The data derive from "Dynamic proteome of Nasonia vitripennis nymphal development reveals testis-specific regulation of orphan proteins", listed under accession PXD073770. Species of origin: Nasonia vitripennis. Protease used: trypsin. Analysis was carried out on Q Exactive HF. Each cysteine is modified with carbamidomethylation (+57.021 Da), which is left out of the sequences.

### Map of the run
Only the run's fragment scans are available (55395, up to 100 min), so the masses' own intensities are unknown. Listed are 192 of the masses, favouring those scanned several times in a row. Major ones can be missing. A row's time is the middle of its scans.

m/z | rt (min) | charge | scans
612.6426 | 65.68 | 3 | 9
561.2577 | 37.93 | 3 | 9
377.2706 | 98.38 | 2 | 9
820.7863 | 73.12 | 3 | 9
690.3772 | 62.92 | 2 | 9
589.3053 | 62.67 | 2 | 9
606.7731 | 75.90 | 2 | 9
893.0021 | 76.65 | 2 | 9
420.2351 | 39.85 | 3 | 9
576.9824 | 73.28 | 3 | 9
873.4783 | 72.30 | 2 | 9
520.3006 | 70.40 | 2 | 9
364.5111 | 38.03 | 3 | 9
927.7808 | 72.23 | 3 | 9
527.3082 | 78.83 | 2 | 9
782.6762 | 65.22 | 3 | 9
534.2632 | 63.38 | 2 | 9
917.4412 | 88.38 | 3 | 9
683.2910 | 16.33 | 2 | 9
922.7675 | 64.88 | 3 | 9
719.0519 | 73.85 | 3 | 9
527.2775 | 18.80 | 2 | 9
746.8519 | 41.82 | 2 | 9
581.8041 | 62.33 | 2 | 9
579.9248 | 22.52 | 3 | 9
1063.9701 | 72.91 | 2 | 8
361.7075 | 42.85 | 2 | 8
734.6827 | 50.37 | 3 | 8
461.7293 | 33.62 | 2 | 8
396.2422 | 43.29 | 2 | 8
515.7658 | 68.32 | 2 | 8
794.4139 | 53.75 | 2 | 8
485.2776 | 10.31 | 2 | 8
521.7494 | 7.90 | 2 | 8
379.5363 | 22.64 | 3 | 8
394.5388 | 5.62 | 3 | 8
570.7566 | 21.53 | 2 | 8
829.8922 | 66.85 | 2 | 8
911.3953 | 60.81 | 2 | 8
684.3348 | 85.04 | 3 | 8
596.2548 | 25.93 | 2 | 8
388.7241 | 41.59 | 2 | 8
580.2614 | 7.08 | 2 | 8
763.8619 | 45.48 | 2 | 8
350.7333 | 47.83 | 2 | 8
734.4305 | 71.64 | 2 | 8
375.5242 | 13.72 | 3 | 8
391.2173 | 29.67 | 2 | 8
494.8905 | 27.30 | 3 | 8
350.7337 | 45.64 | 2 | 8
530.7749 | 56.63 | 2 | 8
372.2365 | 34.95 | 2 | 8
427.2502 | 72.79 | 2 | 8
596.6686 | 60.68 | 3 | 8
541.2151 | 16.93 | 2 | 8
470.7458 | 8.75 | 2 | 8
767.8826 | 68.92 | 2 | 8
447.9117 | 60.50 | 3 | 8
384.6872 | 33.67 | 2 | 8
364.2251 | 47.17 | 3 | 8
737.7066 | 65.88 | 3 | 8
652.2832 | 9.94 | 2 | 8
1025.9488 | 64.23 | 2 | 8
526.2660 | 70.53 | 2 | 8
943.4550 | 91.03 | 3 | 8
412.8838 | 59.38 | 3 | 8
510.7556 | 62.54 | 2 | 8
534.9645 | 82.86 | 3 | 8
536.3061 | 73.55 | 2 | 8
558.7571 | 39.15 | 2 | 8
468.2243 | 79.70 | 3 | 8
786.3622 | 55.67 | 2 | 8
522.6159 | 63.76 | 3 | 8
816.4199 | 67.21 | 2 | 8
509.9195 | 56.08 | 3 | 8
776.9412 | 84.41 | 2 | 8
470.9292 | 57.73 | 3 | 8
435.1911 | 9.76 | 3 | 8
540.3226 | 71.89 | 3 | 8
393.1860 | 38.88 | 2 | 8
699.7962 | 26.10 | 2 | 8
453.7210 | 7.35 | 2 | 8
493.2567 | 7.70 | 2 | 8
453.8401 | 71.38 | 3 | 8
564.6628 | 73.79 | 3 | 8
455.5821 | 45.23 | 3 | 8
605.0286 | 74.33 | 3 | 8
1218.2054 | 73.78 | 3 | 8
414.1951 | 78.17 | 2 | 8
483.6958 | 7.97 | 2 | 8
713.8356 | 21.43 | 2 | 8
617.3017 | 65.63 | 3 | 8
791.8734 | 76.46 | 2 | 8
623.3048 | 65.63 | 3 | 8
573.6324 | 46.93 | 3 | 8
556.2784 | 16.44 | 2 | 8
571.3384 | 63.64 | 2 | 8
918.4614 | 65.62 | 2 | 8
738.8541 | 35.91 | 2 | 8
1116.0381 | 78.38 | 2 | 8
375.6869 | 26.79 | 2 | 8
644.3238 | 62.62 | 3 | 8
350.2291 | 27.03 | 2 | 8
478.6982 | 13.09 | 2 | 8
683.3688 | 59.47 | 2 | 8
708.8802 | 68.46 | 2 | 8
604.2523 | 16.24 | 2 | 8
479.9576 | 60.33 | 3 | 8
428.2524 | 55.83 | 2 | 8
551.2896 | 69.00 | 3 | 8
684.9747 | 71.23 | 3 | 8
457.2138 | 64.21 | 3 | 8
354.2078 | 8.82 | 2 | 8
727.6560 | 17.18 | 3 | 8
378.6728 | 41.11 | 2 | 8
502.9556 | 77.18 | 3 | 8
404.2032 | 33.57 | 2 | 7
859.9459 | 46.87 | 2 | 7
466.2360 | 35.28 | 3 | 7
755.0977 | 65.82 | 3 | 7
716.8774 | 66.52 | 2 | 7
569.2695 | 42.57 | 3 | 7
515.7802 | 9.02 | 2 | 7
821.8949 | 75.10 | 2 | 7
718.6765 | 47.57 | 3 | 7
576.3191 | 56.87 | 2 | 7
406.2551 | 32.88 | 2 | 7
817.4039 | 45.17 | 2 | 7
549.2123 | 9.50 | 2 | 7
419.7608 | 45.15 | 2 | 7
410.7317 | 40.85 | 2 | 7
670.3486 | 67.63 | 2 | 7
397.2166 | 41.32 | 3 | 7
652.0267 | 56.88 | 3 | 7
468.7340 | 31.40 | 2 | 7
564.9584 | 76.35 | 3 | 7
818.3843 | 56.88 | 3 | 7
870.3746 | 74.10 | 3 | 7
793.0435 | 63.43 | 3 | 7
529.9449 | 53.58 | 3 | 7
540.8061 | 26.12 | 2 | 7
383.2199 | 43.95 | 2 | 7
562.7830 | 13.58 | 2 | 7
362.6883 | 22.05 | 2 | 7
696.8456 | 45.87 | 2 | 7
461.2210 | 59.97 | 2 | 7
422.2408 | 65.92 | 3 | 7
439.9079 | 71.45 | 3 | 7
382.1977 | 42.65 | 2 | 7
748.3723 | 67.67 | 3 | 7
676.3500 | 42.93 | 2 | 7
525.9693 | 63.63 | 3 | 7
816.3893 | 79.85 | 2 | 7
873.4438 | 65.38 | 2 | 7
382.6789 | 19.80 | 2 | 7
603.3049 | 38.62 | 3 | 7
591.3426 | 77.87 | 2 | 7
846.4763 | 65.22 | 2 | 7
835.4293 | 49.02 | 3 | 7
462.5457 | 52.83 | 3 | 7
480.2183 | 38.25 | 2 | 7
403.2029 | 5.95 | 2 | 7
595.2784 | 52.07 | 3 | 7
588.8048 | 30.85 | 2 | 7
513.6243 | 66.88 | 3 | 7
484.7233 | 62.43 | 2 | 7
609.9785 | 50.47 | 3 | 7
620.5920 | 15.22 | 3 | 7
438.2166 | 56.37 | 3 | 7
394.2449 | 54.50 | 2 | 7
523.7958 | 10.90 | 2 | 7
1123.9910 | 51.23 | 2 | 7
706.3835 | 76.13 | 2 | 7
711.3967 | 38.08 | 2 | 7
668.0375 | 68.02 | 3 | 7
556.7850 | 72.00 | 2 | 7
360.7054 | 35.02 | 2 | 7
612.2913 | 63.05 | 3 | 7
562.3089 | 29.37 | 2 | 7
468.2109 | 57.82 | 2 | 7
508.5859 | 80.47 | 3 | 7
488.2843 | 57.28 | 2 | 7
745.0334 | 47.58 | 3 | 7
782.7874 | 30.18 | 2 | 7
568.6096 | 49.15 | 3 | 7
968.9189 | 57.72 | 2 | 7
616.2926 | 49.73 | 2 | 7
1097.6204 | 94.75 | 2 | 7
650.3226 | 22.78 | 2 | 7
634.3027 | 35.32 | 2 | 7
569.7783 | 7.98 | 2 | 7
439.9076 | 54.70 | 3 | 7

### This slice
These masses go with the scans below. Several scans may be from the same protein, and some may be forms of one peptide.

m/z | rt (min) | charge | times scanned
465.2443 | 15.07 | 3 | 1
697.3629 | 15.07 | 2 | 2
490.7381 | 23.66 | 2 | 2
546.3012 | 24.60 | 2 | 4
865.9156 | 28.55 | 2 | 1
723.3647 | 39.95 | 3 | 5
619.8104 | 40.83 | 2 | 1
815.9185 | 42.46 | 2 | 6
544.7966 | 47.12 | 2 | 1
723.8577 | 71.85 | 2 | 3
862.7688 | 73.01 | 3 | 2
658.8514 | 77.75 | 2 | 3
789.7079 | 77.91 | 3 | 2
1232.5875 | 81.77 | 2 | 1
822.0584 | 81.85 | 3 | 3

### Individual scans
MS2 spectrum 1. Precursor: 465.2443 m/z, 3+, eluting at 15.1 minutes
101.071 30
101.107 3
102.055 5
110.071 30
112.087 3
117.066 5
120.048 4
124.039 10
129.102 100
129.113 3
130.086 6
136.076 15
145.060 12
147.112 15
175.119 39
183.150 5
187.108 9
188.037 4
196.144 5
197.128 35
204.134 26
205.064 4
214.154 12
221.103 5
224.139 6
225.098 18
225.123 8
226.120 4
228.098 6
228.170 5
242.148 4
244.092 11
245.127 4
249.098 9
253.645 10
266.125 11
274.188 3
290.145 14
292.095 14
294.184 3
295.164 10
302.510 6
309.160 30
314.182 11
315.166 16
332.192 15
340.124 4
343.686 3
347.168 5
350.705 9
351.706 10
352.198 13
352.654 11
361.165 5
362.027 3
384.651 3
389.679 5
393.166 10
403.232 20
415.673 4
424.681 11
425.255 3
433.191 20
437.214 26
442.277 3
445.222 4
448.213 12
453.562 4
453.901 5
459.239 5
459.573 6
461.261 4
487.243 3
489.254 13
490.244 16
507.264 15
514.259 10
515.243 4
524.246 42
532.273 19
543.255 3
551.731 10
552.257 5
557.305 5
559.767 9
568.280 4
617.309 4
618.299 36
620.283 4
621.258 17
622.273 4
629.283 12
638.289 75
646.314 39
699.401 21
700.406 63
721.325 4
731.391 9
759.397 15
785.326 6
Call: QLQHQLNEAQGK, near certain
Source protein: Myosin heavy chain, muscle (A0A7M7QTN5)
Ion assignments: 129.102 (y1-H2O) | 646.314 (y6) | 618.299 (b5-NH3) | 309.160 (b5-H2O++) | 101.071 (a1) | 110.071 (imm(H)) | 204.134 (y2) | 403.232 (y4) | 532.273 (y5) | 490.244 (b4-NH3) | 315.166 (y3-NH3) | 507.264 (b4) | 332.192 (y3) | 759.397 (y7) | 147.112 (y1) | 352.198 (b3-H2O) | 489.254 (b4-H2O) | 214.154 (a2) | 629.283 (y6-NH3) | 314.182 (y3-H2O) | 514.259 (y5-H2O) | 187.108 (y2-NH3) | 731.391 (b6-NH3) | 225.123 (b2-NH3) | 130.086 (y1-NH3) | 224.139 (b2-H2O) | 459.573 (precursor-NH3+++) | 459.239 (precursor-H2O+++) | 102.055 (imm(E)) | 242.148 (b2) | 568.280 (y10-NH3++) | 617.309 (b5-H2O) | 515.243 (y5-NH3) | 101.107 (imm(K)) | 487.243 (b8-H2O++)
Probably mixed in: SGM(+15.99)NSFDR/2 at m/z 465.19, with 145.060 (b2) | 175.119 (y1) | 290.145 (y2) | 292.095 (b3) | 437.214 (y3) | 524.246 (y4) | 638.289 (y5) | 785.326 (y6)

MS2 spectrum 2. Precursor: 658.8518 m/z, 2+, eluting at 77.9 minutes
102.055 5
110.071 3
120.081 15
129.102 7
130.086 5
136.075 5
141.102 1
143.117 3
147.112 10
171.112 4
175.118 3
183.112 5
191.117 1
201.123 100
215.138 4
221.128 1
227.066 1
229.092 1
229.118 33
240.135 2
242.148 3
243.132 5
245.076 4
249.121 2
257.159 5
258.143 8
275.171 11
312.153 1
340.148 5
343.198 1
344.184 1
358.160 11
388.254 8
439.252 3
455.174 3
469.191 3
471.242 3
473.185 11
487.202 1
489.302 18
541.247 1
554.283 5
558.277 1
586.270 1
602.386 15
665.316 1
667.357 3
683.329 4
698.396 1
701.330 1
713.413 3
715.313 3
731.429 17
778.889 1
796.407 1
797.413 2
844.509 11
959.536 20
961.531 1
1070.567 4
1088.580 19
Call: DLEDLELTIQK, near certain
Source protein: Myosin heavy chain, muscle (A0A7M7QTN5)
Ion assignments: 201.123 (a2) | 229.118 (b2) | 959.536 (y8) | 1088.580 (y9) | 489.302 (y4) | 731.429 (y6) | 602.386 (y5) | 473.185 (b4) | 844.509 (y7) | 275.171 (y2) | 358.160 (b3) | 147.112 (y1) | 258.143 (y2-NH3) | 388.254 (y3) | 129.102 (y1-H2O) | 340.148 (b3-H2O) | 257.159 (y2-H2O) | 130.086 (y1-NH3) | 243.132 (LE internal) | 102.055 (imm(E)) | 215.138 (LT internal) | 245.076 (ED internal) | 1070.567 (y9-H2O) | 242.148 (IQ internal) | 455.174 (b4-H2O) | 471.242 (LEDL internal) | 715.313 (b6) | 713.413 (y6-H2O) | 586.270 (b5) | 558.277 (a5) | 227.066 (ED-H2O internal) | 487.202 (EDLE internal) | 343.198 (TIQ internal)

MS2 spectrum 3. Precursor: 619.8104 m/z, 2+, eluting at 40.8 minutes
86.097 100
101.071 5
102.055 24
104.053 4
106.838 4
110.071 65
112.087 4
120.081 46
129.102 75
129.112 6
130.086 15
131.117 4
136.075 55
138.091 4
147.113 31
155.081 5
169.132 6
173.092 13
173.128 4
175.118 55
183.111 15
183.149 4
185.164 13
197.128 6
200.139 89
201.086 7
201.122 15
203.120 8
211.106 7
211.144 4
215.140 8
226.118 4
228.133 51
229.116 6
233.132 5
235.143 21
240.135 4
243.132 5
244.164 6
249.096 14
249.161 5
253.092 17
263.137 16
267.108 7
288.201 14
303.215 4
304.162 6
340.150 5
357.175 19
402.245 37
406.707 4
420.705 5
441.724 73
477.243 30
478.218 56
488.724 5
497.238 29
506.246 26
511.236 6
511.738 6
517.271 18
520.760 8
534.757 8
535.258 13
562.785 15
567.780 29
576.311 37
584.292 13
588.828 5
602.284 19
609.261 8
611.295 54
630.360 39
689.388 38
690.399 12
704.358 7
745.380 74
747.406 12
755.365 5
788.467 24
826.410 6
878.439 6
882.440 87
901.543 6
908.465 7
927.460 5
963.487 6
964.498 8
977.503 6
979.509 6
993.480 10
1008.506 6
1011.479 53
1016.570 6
Call: NLEHDLDNIR, near certain
Source protein: Myosin heavy chain, muscle (A0A7M7QTN5)
Ion assignments: 86.097 (imm(L/I)) | 200.139 (a2) | 882.440 (y7) | 745.380 (y6) | 441.724 (y7++) | 110.071 (imm(H)) | 175.118 (y1) | 611.295 (precursor-NH3++) | 1011.479 (y8) | 228.133 (b2) | 630.360 (y5) | 402.245 (y3) | 497.238 (y8-H2O++) | 506.246 (y8++) | 102.055 (imm(E)) | 357.175 (b3) | 517.271 (y4) | 253.092 (HD internal) | 562.785 (y9++) | 201.122 (DL-CO internal) | 249.096 (EH-H2O internal) | 288.201 (y2) | 993.480 (y8-H2O) | 215.140 (LE-CO internal) | 609.261 (b5) | 267.108 (EH internal) | 211.106 (b2-NH3) | 129.112 (imm(R)) | 229.116 (DL internal) | 243.132 (LE internal) | 340.150 (b3-NH3) | 112.087 (imm(R-NH3))
Probably mixed in: M(+15.99)DKAQIHDIVLVGGSTR/3 at m/z 619.33, with 477.243 (y5) | 576.311 (y6) | 689.388 (y7) | 901.543 (y9) | 1016.570 (y10)

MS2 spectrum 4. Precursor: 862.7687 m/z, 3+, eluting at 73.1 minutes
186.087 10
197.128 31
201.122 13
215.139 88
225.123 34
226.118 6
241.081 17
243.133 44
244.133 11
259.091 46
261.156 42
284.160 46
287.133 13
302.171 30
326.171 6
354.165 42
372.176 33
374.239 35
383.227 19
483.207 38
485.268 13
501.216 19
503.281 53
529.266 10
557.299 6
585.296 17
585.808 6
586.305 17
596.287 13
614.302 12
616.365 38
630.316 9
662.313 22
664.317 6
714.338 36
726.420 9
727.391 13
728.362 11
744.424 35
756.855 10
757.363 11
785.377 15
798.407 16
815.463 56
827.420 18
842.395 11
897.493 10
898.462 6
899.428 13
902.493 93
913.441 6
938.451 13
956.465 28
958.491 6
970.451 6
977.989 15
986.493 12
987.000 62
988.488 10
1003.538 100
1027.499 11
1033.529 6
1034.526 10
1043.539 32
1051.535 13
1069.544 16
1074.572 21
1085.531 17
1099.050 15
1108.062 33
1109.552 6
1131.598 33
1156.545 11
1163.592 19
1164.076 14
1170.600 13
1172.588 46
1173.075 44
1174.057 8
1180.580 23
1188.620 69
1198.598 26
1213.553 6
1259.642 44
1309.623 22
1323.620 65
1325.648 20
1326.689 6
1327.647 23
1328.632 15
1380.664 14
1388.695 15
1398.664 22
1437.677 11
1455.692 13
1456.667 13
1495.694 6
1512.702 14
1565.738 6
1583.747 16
Call: ELEELGERLEEAGGATSAQIELNK, near certain
Source protein: Myosin heavy chain, muscle (A0A7M7QTN5)
Ion assignments: 1003.538 (y9) | 902.493 (y8) | 215.139 (a2) | 1188.620 (y12) | 987.000 (y19++) | 815.463 (y7) | 503.281 (y4) | 259.091 (EE internal) | 1172.588 (y22++) | 1259.642 (y13) | 243.133 (b2) | 261.156 (y2) | 354.165 (b3-H2O) | 616.365 (y5) | 483.207 (b4-H2O) | 744.424 (y6) | 374.239 (y3) | 225.123 (b2-H2O) | 372.176 (b3) | 1131.598 (y11) | 1108.062 (y21++) | 1043.539 (y20++) | 956.465 (b8) | 1198.598 (b10) | 1180.580 (b10-H2O) | 1327.647 (b11) | 1309.623 (b11-H2O) | 1398.664 (b12) | 1074.572 (y10) | 501.216 (b4) | 586.305 (y12-NH3++) | 241.081 (EE-H2O internal) | 1069.544 (b9) | 1583.747 (b15) | 977.989 (y19-H2O++) | 1388.695 (y14) | 1099.050 (y21-H2O++) | 1512.702 (b14) | 1380.664 (b12-H2O) | 1164.076 (y22-NH3++) | 1170.600 (y12-H2O) | 1051.535 (b9-H2O) | 727.391 (y6-NH3) | 1455.692 (b13) | 485.268 (y4-H2O) | 938.451 (b8-H2O) | 287.133 (SAQ internal) | 596.287 (b5-H2O) | 614.302 (b5) | 757.363 (b14++ isotope) | 1437.677 (b13-H2O) | 244.133 (y2-NH3) | 1034.526 (y20-H2O++) | 756.855 (b14++) | 186.087 (AGG internal) | 726.420 (y6-H2O) | 664.317 (b11++) | 557.299 (y11-H2O++) | 1495.694 (b14-NH3) | 958.491 (y18++) | 1565.738 (b15-H2O) | 585.808 (y12-H2O++)

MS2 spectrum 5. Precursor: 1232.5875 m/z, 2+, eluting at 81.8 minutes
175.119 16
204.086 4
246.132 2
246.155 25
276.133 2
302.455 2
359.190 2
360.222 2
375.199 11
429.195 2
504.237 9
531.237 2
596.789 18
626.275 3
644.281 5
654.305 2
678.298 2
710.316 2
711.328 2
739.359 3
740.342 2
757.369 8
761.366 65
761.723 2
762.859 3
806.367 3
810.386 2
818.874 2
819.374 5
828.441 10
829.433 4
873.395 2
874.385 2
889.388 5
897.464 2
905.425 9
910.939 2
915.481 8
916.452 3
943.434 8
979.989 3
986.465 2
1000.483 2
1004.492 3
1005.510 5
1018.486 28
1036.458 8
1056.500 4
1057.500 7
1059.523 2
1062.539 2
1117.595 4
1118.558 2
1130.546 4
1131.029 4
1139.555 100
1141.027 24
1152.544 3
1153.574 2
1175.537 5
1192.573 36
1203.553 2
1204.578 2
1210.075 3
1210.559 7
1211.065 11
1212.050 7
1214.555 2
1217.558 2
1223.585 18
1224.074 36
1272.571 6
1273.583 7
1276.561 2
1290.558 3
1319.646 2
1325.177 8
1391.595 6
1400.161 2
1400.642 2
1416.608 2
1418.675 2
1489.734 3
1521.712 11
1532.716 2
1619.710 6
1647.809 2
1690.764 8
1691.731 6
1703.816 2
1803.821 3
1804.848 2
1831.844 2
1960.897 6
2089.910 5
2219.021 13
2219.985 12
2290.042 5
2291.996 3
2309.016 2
Call: ADLESQLADITDRFQQEEEAR, near certain
Source protein: Myosin heavy chain, muscle (A0A7M7QTN5)
Ion assignments: 1139.555 (y19++) | 761.366 (y12++) | 1224.074 (precursor-NH3++) | 1192.573 (y9) | 1018.486 (y17++) | 246.155 (y2) | 1223.585 (precursor-H2O++) | 175.119 (y1) | 2219.021 (b19) | 375.199 (y3) | 1521.712 (y12) | 504.237 (y4) | 1690.764 (y14-NH3) | 943.434 (b9) | 1036.458 (y8) | 757.369 (b7) | 1273.583 (b12 isotope) | 1960.897 (b17) | 1391.595 (y11-NH3) | 1272.571 (b12) | 1619.710 (y13-NH3) | 644.281 (b6) | 1175.537 (y9-NH3) | 2290.042 (b20) | 889.388 (y7) | 1131.029 (y19-NH3++) | 1056.500 (b10) | 1130.546 (y19-H2O++) | 626.275 (b6-H2O) | 1803.821 (y15-NH3) | 916.452 (b16++) | 739.359 (b7-H2O) | 1290.558 (y10-NH3) | 818.874 (y13++) | 429.195 (b4) | 1703.816 (b15) | 910.939 (y15++) | 810.386 (b8-H2O) | 740.342 (b7-NH3) | 276.133 (FQ internal) | 654.305 (y10++)

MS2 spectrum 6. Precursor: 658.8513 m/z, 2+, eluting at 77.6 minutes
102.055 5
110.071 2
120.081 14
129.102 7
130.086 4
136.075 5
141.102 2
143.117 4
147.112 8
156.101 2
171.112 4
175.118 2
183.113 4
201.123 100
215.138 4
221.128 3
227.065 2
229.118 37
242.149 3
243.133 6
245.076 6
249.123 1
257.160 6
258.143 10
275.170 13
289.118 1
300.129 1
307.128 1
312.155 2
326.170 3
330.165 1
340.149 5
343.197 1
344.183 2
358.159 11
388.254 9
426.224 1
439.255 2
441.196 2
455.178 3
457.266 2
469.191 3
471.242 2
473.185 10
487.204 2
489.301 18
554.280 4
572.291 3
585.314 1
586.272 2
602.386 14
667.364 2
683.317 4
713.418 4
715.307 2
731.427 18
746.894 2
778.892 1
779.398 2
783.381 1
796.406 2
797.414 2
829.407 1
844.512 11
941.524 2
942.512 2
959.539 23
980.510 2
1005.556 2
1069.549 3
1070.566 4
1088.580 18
Same precursor as scan 2 and at about the same time. The peaks in common include that scan's y2, y3, y4, y5, y6, y7, y8 and y9.
Call: DLEDLELTIQK, near certain
Source protein: Myosin heavy chain, muscle (A0A7M7QTN5)
Ion assignments: 201.123 (a2) | 229.118 (b2) | 959.539 (y8) | 1088.580 (y9) | 731.427 (y6) | 489.301 (y4) | 602.386 (y5) | 275.170 (y2) | 358.159 (b3) | 844.512 (y7) | 258.143 (y2-NH3) | 473.185 (b4) | 388.254 (y3) | 147.112 (y1) | 129.102 (y1-H2O) | 243.133 (LE internal) | 257.160 (y2-H2O) | 245.076 (ED internal) | 102.055 (imm(E)) | 340.149 (b3-H2O) | 1070.566 (y9-H2O) | 215.138 (LT internal) | 130.086 (y1-NH3) | 713.418 (y6-H2O) | 455.178 (b4-H2O) | 326.170 (ELT-H2O internal) | 242.149 (IQ internal) | 471.242 (LEDL internal) | 457.266 (LELT internal) | 586.272 (b5) | 487.204 (EDLE internal) | 227.065 (ED-H2O internal) | 942.512 (y8-NH3) | 344.183 (ELT internal) | 941.524 (y8-H2O) | 715.307 (b6) | 343.197 (TIQ internal) | 330.165 (a3)

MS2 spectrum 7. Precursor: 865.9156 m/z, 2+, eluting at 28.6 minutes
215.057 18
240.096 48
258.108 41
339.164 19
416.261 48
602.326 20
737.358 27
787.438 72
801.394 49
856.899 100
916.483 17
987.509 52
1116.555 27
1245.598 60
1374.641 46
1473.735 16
Call: EQVEEEAEGKADLQR, near certain
Source protein: Myosin heavy chain, muscle (A0A7M7QTN5)
Ion assignments: 856.899 (precursor-H2O++) | 787.438 (y7) | 1245.598 (y11) | 987.509 (y9) | 801.394 (y14++) | 416.261 (y3) | 240.096 (b2-H2O) | 1374.641 (y12) | 258.108 (b2) | 737.358 (y13++) | 1116.555 (y10) | 602.326 (y5) | 339.164 (b3-H2O) | 916.483 (y8) | 1473.735 (y13)

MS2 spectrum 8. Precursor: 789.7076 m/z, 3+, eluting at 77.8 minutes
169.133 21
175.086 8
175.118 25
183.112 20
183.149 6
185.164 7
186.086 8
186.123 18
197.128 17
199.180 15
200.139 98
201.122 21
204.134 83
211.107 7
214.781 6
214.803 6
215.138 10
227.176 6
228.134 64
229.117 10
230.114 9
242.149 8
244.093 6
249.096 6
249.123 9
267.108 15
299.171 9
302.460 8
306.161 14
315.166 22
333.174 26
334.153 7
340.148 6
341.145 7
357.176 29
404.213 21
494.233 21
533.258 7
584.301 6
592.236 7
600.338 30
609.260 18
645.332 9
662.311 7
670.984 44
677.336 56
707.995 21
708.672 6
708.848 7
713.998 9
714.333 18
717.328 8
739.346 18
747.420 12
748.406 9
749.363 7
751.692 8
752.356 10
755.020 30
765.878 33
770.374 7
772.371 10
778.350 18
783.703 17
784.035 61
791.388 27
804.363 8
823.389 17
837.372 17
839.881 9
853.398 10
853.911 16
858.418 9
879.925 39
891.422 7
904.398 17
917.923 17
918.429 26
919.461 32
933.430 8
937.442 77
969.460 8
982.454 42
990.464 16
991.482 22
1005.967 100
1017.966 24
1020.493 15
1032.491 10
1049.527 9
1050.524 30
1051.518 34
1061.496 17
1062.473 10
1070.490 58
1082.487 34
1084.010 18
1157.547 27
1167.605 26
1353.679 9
Against scan 3, this peptide measures about 1128.49 Da heavier. The peaks in common include that scan's b2, b3 and b5. Moved by the same mass, divided by the ion's charge: scan 3's y7++ to 1005.967 (y17++ here), y8++ to 1070.490 (y18++ here).
Call: NLEHDLDNIREQVEEEAEGK, near certain
Source protein: Myosin heavy chain, muscle (A0A7M7QTN5)
Ion assignments: 1005.967 (y17++) | 200.139 (a2) | 204.134 (y2) | 937.442 (y16++) | 228.134 (b2) | 784.035 (precursor-NH3+++) | 1070.490 (y18++) | 670.984 (y17+++) | 982.454 (b16++) | 879.925 (y15++) | 1082.487 (b18++) | 765.878 (y13++) | 357.176 (b3) | 333.174 (y3) | 918.429 (b15++ isotope) | 1017.966 (b17++) | 315.166 (y3-H2O) | 201.122 (DL-CO internal) | 404.213 (y4) | 494.233 (b4) | 609.260 (b5) | 739.346 (b12++) | 714.333 (y18+++ isotope) | 186.123 (y2-H2O) | 837.372 (b7) | 1061.496 (y18-H2O++) | 783.703 (precursor-H2O+++) | 823.389 (y14++) | 917.923 (b15++) | 267.108 (EH internal) | 229.117 (DL internal) | 853.398 (b14++) | 713.998 (y18+++) | 751.692 (y19+++) | 708.848 (y12++) | 211.107 (b2-NH3) | 592.236 (b5-NH3) | 533.258 (y5) | 340.148 (b3-NH3) | 249.096 (EH-H2O internal)

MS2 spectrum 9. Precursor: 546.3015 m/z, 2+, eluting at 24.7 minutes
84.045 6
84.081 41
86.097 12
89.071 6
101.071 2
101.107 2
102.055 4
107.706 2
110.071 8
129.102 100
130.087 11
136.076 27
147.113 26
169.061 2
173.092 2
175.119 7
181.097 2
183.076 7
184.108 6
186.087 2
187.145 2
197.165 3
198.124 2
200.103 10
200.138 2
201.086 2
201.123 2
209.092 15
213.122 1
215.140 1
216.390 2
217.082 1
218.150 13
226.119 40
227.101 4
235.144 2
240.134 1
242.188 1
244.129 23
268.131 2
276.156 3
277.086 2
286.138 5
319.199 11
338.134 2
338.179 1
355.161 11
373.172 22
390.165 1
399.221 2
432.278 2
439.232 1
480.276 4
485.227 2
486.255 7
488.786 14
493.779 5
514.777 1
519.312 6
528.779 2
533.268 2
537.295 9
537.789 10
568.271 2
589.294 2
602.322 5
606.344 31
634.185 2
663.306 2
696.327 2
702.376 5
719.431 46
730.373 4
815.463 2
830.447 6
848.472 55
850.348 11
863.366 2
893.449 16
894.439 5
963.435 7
Call: DKELSSLTAK, near certain
Source protein: Myosin heavy chain, muscle (A0A7M7QTN5)
Ion assignments: 129.102 (y1-H2O) | 848.472 (y8) | 719.431 (y7) | 84.081 (imm(K-NH3)) | 226.119 (b2-H2O) | 606.344 (y6) | 147.113 (y1) | 244.129 (b2) | 373.172 (b3) | 488.786 (y9++) | 218.150 (y2) | 86.097 (imm(L/I)) | 355.161 (b3-H2O) | 319.199 (y3) | 130.087 (y1-NH3) | 537.789 (precursor-NH3++) | 537.295 (precursor-H2O++) | 486.255 (b4) | 519.312 (y5) | 84.045 (imm(E-H2O)) | 480.276 (y9-NH3++) | 227.101 (b2-NH3) | 102.055 (imm(E)) | 201.123 (y2-NH3) | 173.092 (TA internal) | 432.278 (y4) | 187.145 (LT-CO internal) | 101.107 (imm(K)) | 200.138 (y2-H2O) | 215.140 (LT internal)

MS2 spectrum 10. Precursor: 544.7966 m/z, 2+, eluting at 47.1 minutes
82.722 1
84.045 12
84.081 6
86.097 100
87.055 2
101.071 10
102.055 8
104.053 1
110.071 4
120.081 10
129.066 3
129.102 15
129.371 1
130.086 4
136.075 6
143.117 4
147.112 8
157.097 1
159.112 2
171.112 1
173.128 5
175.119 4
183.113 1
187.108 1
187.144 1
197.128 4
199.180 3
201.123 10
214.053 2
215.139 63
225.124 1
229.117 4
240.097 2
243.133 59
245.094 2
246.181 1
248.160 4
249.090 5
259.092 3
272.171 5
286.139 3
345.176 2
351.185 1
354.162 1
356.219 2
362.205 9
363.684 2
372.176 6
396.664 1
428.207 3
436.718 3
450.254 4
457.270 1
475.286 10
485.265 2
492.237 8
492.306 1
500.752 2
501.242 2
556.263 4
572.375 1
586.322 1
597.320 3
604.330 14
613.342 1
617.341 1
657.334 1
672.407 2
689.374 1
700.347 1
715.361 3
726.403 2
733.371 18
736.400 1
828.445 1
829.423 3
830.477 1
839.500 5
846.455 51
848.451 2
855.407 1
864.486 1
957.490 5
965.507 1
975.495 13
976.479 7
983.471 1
Call: IELEELNTK, near certain
Source protein: Myosin heavy chain, muscle (A0A7M7QTN5)
Ion assignments: 86.097 (imm(L/I)) | 215.139 (a2) | 243.133 (b2) | 846.455 (y7) | 733.371 (y6) | 129.102 (y1-H2O) | 604.330 (y5) | 975.495 (y8) | 84.045 (imm(E-H2O)) | 475.286 (y4) | 362.205 (y3) | 147.112 (y1) | 102.055 (imm(E)) | 84.081 (imm(K-NH3)) | 372.176 (ELE internal) | 957.490 (y8-H2O) | 248.160 (y2) | 130.086 (y1-NH3) | 715.361 (y6-H2O) | 259.092 (EE internal) | 829.423 (y7-NH3) | 356.219 (b3) | 87.055 (imm(N)) | 345.176 (y3-NH3) | 828.445 (y7-H2O) | 586.322 (y5-H2O) | 225.124 (b2-H2O)

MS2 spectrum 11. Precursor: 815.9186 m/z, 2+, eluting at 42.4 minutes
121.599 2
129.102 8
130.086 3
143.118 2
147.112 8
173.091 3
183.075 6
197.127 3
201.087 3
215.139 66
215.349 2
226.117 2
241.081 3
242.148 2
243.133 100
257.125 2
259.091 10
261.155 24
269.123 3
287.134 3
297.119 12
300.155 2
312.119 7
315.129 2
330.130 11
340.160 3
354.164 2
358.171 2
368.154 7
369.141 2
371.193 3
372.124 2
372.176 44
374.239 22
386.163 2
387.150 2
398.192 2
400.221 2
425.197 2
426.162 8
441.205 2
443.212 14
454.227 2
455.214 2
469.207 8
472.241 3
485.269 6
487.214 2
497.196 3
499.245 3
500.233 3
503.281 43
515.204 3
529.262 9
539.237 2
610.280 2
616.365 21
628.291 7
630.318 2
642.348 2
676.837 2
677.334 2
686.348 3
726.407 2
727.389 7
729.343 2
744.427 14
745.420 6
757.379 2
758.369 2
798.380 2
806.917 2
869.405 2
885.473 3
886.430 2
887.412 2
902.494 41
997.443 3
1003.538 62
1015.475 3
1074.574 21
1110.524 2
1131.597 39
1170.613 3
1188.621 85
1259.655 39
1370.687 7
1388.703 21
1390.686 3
Against scan 4, the neutral mass is about 955.46 Da lighter. Recurring here: that scan's y6, y8, y9, y10, y11, y12, y13 and y14. Shifted by that mass: that scan's b10 to 243.133 (b2 here), b11 to 372.176 (b3 here), b12 to 443.212 (b4 here), b13 to 500.233 (b5 here), b15 to 628.291 (b7 here).
Call: LEEAGGATSAQIELNK, near certain
Source protein: Myosin heavy chain, muscle (A0A7M7QTN5)
Ion assignments: 243.133 (b2) | 1188.621 (y12) | 215.139 (a2) | 1003.538 (y9) | 372.176 (b3) | 503.281 (y4) | 902.494 (y8) | 1131.597 (y11) | 1259.655 (y13) | 261.155 (y2) | 374.239 (y3) | 1388.703 (y14) | 616.365 (y5) | 1074.574 (y10) | 443.212 (b4) | 744.427 (y6) | 330.130 (EEA internal) | 259.091 (EE internal) | 147.112 (y1) | 129.102 (y1-H2O) | 628.291 (b7) | 312.119 (EEA-H2O internal) | 1370.687 (b14) | 485.269 (y4-H2O) | 183.075 (EA-H2O internal) | 201.087 (EA internal) | 241.081 (EE-H2O internal) | 269.123 (SAQ-H2O internal) | 287.134 (SAQ internal) | 1170.613 (y12-H2O) | 472.241 (a5) | 371.193 (QIE internal) | 500.233 (b5) | 1015.475 (b11) | 173.091 (AT internal) | 130.086 (y1-NH3) | 885.473 (y8-NH3) | 610.280 (b7-H2O) | 257.125 (AGGA internal) | 887.412 (b10) | 354.164 (b3-H2O) | 806.917 (precursor-H2O++) | 869.405 (b10-H2O) | 387.150 (EEAG internal) | 315.129 (EAGG internal) | 729.343 (b8) | 242.148 (QI internal) | 726.407 (y6-H2O) | 400.221 (SAQI internal)

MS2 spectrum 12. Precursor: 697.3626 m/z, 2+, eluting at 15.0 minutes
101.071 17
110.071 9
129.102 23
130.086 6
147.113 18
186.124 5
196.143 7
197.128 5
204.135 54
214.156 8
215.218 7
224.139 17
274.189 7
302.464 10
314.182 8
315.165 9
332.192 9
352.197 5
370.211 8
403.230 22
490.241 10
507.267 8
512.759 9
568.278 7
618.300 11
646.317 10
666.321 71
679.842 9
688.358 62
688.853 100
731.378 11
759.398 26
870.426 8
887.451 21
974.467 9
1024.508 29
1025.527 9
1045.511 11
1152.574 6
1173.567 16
Same neutral mass as scan 1, in a different charge state and at about the same time. The peaks in common include that scan's b4, y1, y2, y3, y4, y6 and y7.
Call: QLQHQLNEAQGK, near certain
Source protein: Myosin heavy chain, muscle (A0A7M7QTN5)
Ion assignments: 688.853 (precursor-NH3++) | 688.358 (precursor-H2O++) | 204.135 (y2) | 1024.508 (y9) | 759.398 (y7) | 129.102 (y1-H2O) | 403.230 (y4) | 887.451 (y8) | 147.113 (y1) | 101.071 (a1) | 224.139 (b2-H2O) | 1173.567 (b10-NH3) | 618.300 (b5-NH3) | 1045.511 (b9-NH3) | 731.378 (b6-NH3) | 646.317 (y6) | 490.241 (b4-NH3) | 512.759 (y9++) | 974.467 (b8-NH3) | 332.192 (y3) | 110.071 (imm(H)) | 315.165 (y3-NH3) | 370.211 (b3) | 870.426 (y8-NH3) | 214.156 (a2) | 314.182 (y3-H2O) | 507.267 (b4) | 568.278 (y10-NH3++) | 1152.574 (y10) | 130.086 (y1-NH3) | 352.197 (b3-H2O) | 186.124 (y2-H2O)

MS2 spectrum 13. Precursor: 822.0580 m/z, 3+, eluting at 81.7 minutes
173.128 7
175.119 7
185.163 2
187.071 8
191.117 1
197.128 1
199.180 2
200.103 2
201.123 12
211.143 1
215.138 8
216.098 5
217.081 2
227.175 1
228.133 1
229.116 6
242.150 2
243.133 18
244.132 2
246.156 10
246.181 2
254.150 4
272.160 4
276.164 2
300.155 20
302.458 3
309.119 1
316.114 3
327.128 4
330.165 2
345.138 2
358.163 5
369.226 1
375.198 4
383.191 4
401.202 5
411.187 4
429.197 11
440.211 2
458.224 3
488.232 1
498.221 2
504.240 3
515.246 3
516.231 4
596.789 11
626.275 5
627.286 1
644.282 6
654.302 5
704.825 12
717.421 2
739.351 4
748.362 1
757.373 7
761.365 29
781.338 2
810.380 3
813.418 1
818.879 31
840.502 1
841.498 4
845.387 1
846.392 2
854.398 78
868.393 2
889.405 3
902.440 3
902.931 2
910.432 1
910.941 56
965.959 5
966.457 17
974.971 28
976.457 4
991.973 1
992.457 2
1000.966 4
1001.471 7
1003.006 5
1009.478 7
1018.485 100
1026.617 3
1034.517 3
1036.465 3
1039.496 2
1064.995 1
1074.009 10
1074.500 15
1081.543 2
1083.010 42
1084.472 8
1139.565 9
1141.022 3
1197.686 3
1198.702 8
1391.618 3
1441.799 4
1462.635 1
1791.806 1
Same neutral mass as scan 5, at another charge and at about the same time. Recurring here: that scan's y4, y7, y8, y10++, y12++, y13++, y15++ and y17++.
Call: ADLESQLADITDRFQQEEEAR, near certain
Source protein: Myosin heavy chain, muscle (A0A7M7QTN5)
Ion assignments: 1018.485 (y17++) | 854.398 (y14++) | 910.941 (y15++) | 1083.010 (y18++) | 818.879 (y13++) | 761.365 (y12++) | 974.971 (y16++) | 300.155 (b3) | 243.133 (LE internal) | 966.457 (y16-NH3++) | 1074.500 (y18-NH3++) | 201.123 (DL-CO internal) | 704.825 (y11++) | 429.197 (b4) | 596.789 (y9++) | 246.156 (y2) | 1074.009 (y18-H2O++) | 215.138 (IT internal) | 187.071 (b2) | 757.373 (b7) | 175.119 (y1) | 1009.478 (y17-H2O++) | 229.116 (DL internal) | 644.282 (b6) | 216.098 (SQ internal) | 401.202 (a4) | 358.163 (DLE internal) | 965.959 (y16-H2O++) | 654.302 (y10++) | 626.275 (b6-H2O) | 272.160 (a3) | 327.128 (ESQ-H2O internal) | 411.187 (b4-H2O) | 375.198 (y3) | 516.231 (b5) | 458.224 (LESQ internal) | 504.240 (y4) | 1036.465 (y8) | 1391.618 (y11-NH3) | 889.405 (y7) | 242.150 (QL internal) | 217.081 (ES internal) | 330.165 (LES internal) | 345.138 (ESQ internal) | 498.221 (b5-H2O) | 1039.496 (b10-NH3) | 845.387 (y14-H2O++) | 488.232 (a5) | 197.128 (IT-H2O internal)

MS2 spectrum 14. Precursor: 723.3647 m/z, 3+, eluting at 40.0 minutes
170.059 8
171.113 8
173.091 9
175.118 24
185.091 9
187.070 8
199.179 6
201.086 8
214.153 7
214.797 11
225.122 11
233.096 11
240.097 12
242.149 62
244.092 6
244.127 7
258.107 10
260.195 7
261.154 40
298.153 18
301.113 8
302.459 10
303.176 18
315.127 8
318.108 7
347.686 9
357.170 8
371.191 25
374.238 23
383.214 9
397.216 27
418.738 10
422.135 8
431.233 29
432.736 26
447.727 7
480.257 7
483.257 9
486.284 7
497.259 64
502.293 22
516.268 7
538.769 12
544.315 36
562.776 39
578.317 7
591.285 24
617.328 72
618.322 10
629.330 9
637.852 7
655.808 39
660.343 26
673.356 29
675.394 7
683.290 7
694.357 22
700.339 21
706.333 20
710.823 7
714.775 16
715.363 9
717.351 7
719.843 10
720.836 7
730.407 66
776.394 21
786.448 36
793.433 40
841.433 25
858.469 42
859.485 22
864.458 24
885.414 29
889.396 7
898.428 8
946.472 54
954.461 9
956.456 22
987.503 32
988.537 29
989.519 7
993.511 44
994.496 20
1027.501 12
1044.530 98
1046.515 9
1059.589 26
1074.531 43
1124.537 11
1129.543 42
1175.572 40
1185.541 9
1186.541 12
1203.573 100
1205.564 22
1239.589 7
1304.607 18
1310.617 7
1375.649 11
Call: KKHNDAVAEMGEQIDQLNK, near certain
Source protein: Myosin heavy chain, muscle (A0A7M7QTN5)
Ion assignments: 1044.530 (y9) | 617.328 (y5) | 730.407 (y6) | 497.259 (b9++) | 242.149 (QI internal) | 993.511 (b9) | 858.469 (y7) | 793.433 (b7) | 1175.572 (y10) | 261.154 (y2) | 562.776 (b10++) | 655.808 (b12++) | 987.503 (y8) | 397.216 (b7++) | 432.736 (b8++) | 841.433 (y7-NH3) | 371.191 (EQI internal) | 864.458 (b8) | 591.285 (b11++) | 374.238 (y3) | 502.293 (y4) | 694.357 (b6) | 956.456 (y17++) | 776.394 (b14++) | 1304.607 (y11) | 240.097 (EQ-H2O internal) | 1027.501 (y9-NH3) | 1124.537 (b10) | 1375.649 (y12) | 258.107 (EQ internal) | 719.843 (b13++) | 173.091 (AE-CO internal) | 954.461 (b17++) | 347.686 (b6++) | 171.113 (AV internal) | 301.113 (NDA internal) | 315.127 (GEQ internal) | 201.086 (AE internal) | 187.070 (DA internal) | 318.108 (EMG internal) | 1310.617 (b12) | 710.823 (b13-H2O++) | 889.396 (b16-NH3++) | 717.351 (precursor-H2O+++) | 244.127 (y2-NH3) | 214.153 (QI-CO internal) | 244.092 (DQ internal)

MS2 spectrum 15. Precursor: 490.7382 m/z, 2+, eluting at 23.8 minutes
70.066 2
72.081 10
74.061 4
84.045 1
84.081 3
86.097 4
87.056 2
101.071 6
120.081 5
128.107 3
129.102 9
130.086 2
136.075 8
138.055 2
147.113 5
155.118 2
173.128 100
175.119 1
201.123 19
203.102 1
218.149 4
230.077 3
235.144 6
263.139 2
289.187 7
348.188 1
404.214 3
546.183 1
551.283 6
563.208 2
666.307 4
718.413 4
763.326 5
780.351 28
Call: TVNDFDAAK, near certain
Source protein: Myosin heavy chain, muscle (A0A7M7QTN5)
Ion assignments: 173.128 (a2) | 780.351 (y7) | 201.123 (b2) | 72.081 (imm(V)) | 129.102 (y1-H2O) | 289.187 (y3) | 551.283 (y5) | 120.081 (imm(F)) | 147.113 (y1) | 763.326 (b7) | 218.149 (y2) | 74.061 (a1) | 666.307 (y6) | 84.081 (imm(K-NH3)) | 404.214 (y4) | 230.077 (ND internal) | 130.086 (y1-NH3) | 87.056 (imm(N))

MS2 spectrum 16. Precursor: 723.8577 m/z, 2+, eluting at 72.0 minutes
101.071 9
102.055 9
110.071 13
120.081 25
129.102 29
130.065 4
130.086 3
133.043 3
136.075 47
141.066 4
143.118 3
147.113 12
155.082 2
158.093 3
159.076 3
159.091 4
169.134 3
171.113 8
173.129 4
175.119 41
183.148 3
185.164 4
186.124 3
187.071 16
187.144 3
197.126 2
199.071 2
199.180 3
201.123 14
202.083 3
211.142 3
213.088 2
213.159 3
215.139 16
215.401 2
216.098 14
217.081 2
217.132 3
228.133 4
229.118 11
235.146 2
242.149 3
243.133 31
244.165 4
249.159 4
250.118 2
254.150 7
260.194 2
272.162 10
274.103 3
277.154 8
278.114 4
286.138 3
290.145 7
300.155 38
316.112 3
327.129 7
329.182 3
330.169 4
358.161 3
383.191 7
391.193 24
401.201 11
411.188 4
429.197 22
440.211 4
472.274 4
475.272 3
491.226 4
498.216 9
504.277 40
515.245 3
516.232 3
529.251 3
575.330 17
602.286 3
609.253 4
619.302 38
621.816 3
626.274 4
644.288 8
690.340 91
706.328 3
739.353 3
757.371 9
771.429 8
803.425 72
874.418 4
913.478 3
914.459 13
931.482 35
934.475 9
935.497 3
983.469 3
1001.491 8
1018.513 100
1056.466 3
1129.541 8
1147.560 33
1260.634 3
Relative to scan 13, this peptide measures about 1017.45 Da lighter. Shared peaks include that scan's b2, b3, b4, b5, b6, b7 and y1.
Call: ADLESQLADITDR, near certain
Source protein: Myosin heavy chain, muscle (A0A7M7QTN5)
Ion assignments: 1018.513 (y9) | 690.340 (y6) | 803.425 (y7) | 175.119 (y1) | 504.277 (y4) | 300.155 (b3) | 619.302 (y5) | 931.482 (y8) | 1147.560 (y10) | 243.133 (LE internal) | 391.193 (y3) | 429.197 (b4) | 187.071 (b2) | 215.139 (IT internal) | 216.098 (SQ internal) | 201.123 (DL-CO internal) | 914.459 (y8-NH3) | 229.118 (DL internal) | 401.201 (a4) | 272.162 (a3) | 757.371 (b7) | 102.055 (imm(E)) | 498.216 (b5-H2O) | 101.071 (imm(Q)) | 1129.541 (y10-H2O) | 644.288 (b6) | 1001.491 (y9-NH3) | 290.145 (y2) | 411.188 (b4-H2O) | 626.274 (b6-H2O) | 913.478 (y8-H2O) | 516.232 (b5) | 329.182 (SQL internal) | 358.161 (DLE internal) | 159.076 (a2) | 242.149 (QL internal) | 187.144 (IT-CO internal) | 1260.634 (y11) | 621.816 (y11-H2O++) | 158.093 (y1-NH3) | 197.126 (IT-H2O internal) | 217.081 (ES internal) | 199.071 (ES-H2O internal)

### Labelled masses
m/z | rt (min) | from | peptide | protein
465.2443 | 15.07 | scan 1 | QLQHQLNEAQGK | Myosin heavy chain, muscle (A0A7M7QTN5)
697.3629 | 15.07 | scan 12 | QLQHQLNEAQGK | Myosin heavy chain, muscle (A0A7M7QTN5)
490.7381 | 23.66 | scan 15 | TVNDFDAAK | Myosin heavy chain, muscle (A0A7M7QTN5)
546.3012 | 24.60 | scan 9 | DKELSSLTAK | Myosin heavy chain, muscle (A0A7M7QTN5)
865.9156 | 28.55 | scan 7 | EQVEEEAEGKADLQR | Myosin heavy chain, muscle (A0A7M7QTN5)
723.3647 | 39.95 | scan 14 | KKHNDAVAEMGEQIDQLNK | Myosin heavy chain, muscle (A0A7M7QTN5)
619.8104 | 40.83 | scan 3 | NLEHDLDNIR | Myosin heavy chain, muscle (A0A7M7QTN5)
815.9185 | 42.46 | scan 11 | LEEAGGATSAQIELNK | Myosin heavy chain, muscle (A0A7M7QTN5)
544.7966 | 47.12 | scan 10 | IELEELNTK | Myosin heavy chain, muscle (A0A7M7QTN5)
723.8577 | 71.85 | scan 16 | ADLESQLADITDR | Myosin heavy chain, muscle (A0A7M7QTN5)
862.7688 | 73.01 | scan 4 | ELEELGERLEEAGGATSAQIELNK | Myosin heavy chain, muscle (A0A7M7QTN5)
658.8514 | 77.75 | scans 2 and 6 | DLEDLELTIQK | Myosin heavy chain, muscle (A0A7M7QTN5)
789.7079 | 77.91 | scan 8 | NLEHDLDNIREQVEEEAEGK | Myosin heavy chain, muscle (A0A7M7QTN5)
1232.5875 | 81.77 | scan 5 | ADLESQLADITDRFQQEEEAR | Myosin heavy chain, muscle (A0A7M7QTN5)
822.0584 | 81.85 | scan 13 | ADLESQLADITDRFQQEEEAR | Myosin heavy chain, muscle (A0A7M7QTN5)

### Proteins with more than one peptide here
- Scans 1, 2, 3, 4, 5, 6, 7, 8, 9, 10, 11, 12, 13, 14, 15 and 16: 13 peptides of Myosin heavy chain, muscle (A0A7M7QTN5). These scans cover residues 873-881, 915-935, 955-965, 1086-1095, 1144-1167, 1196-1214, 1253-1264, 1271-1279 and 1337-1361 of its 1965 residues.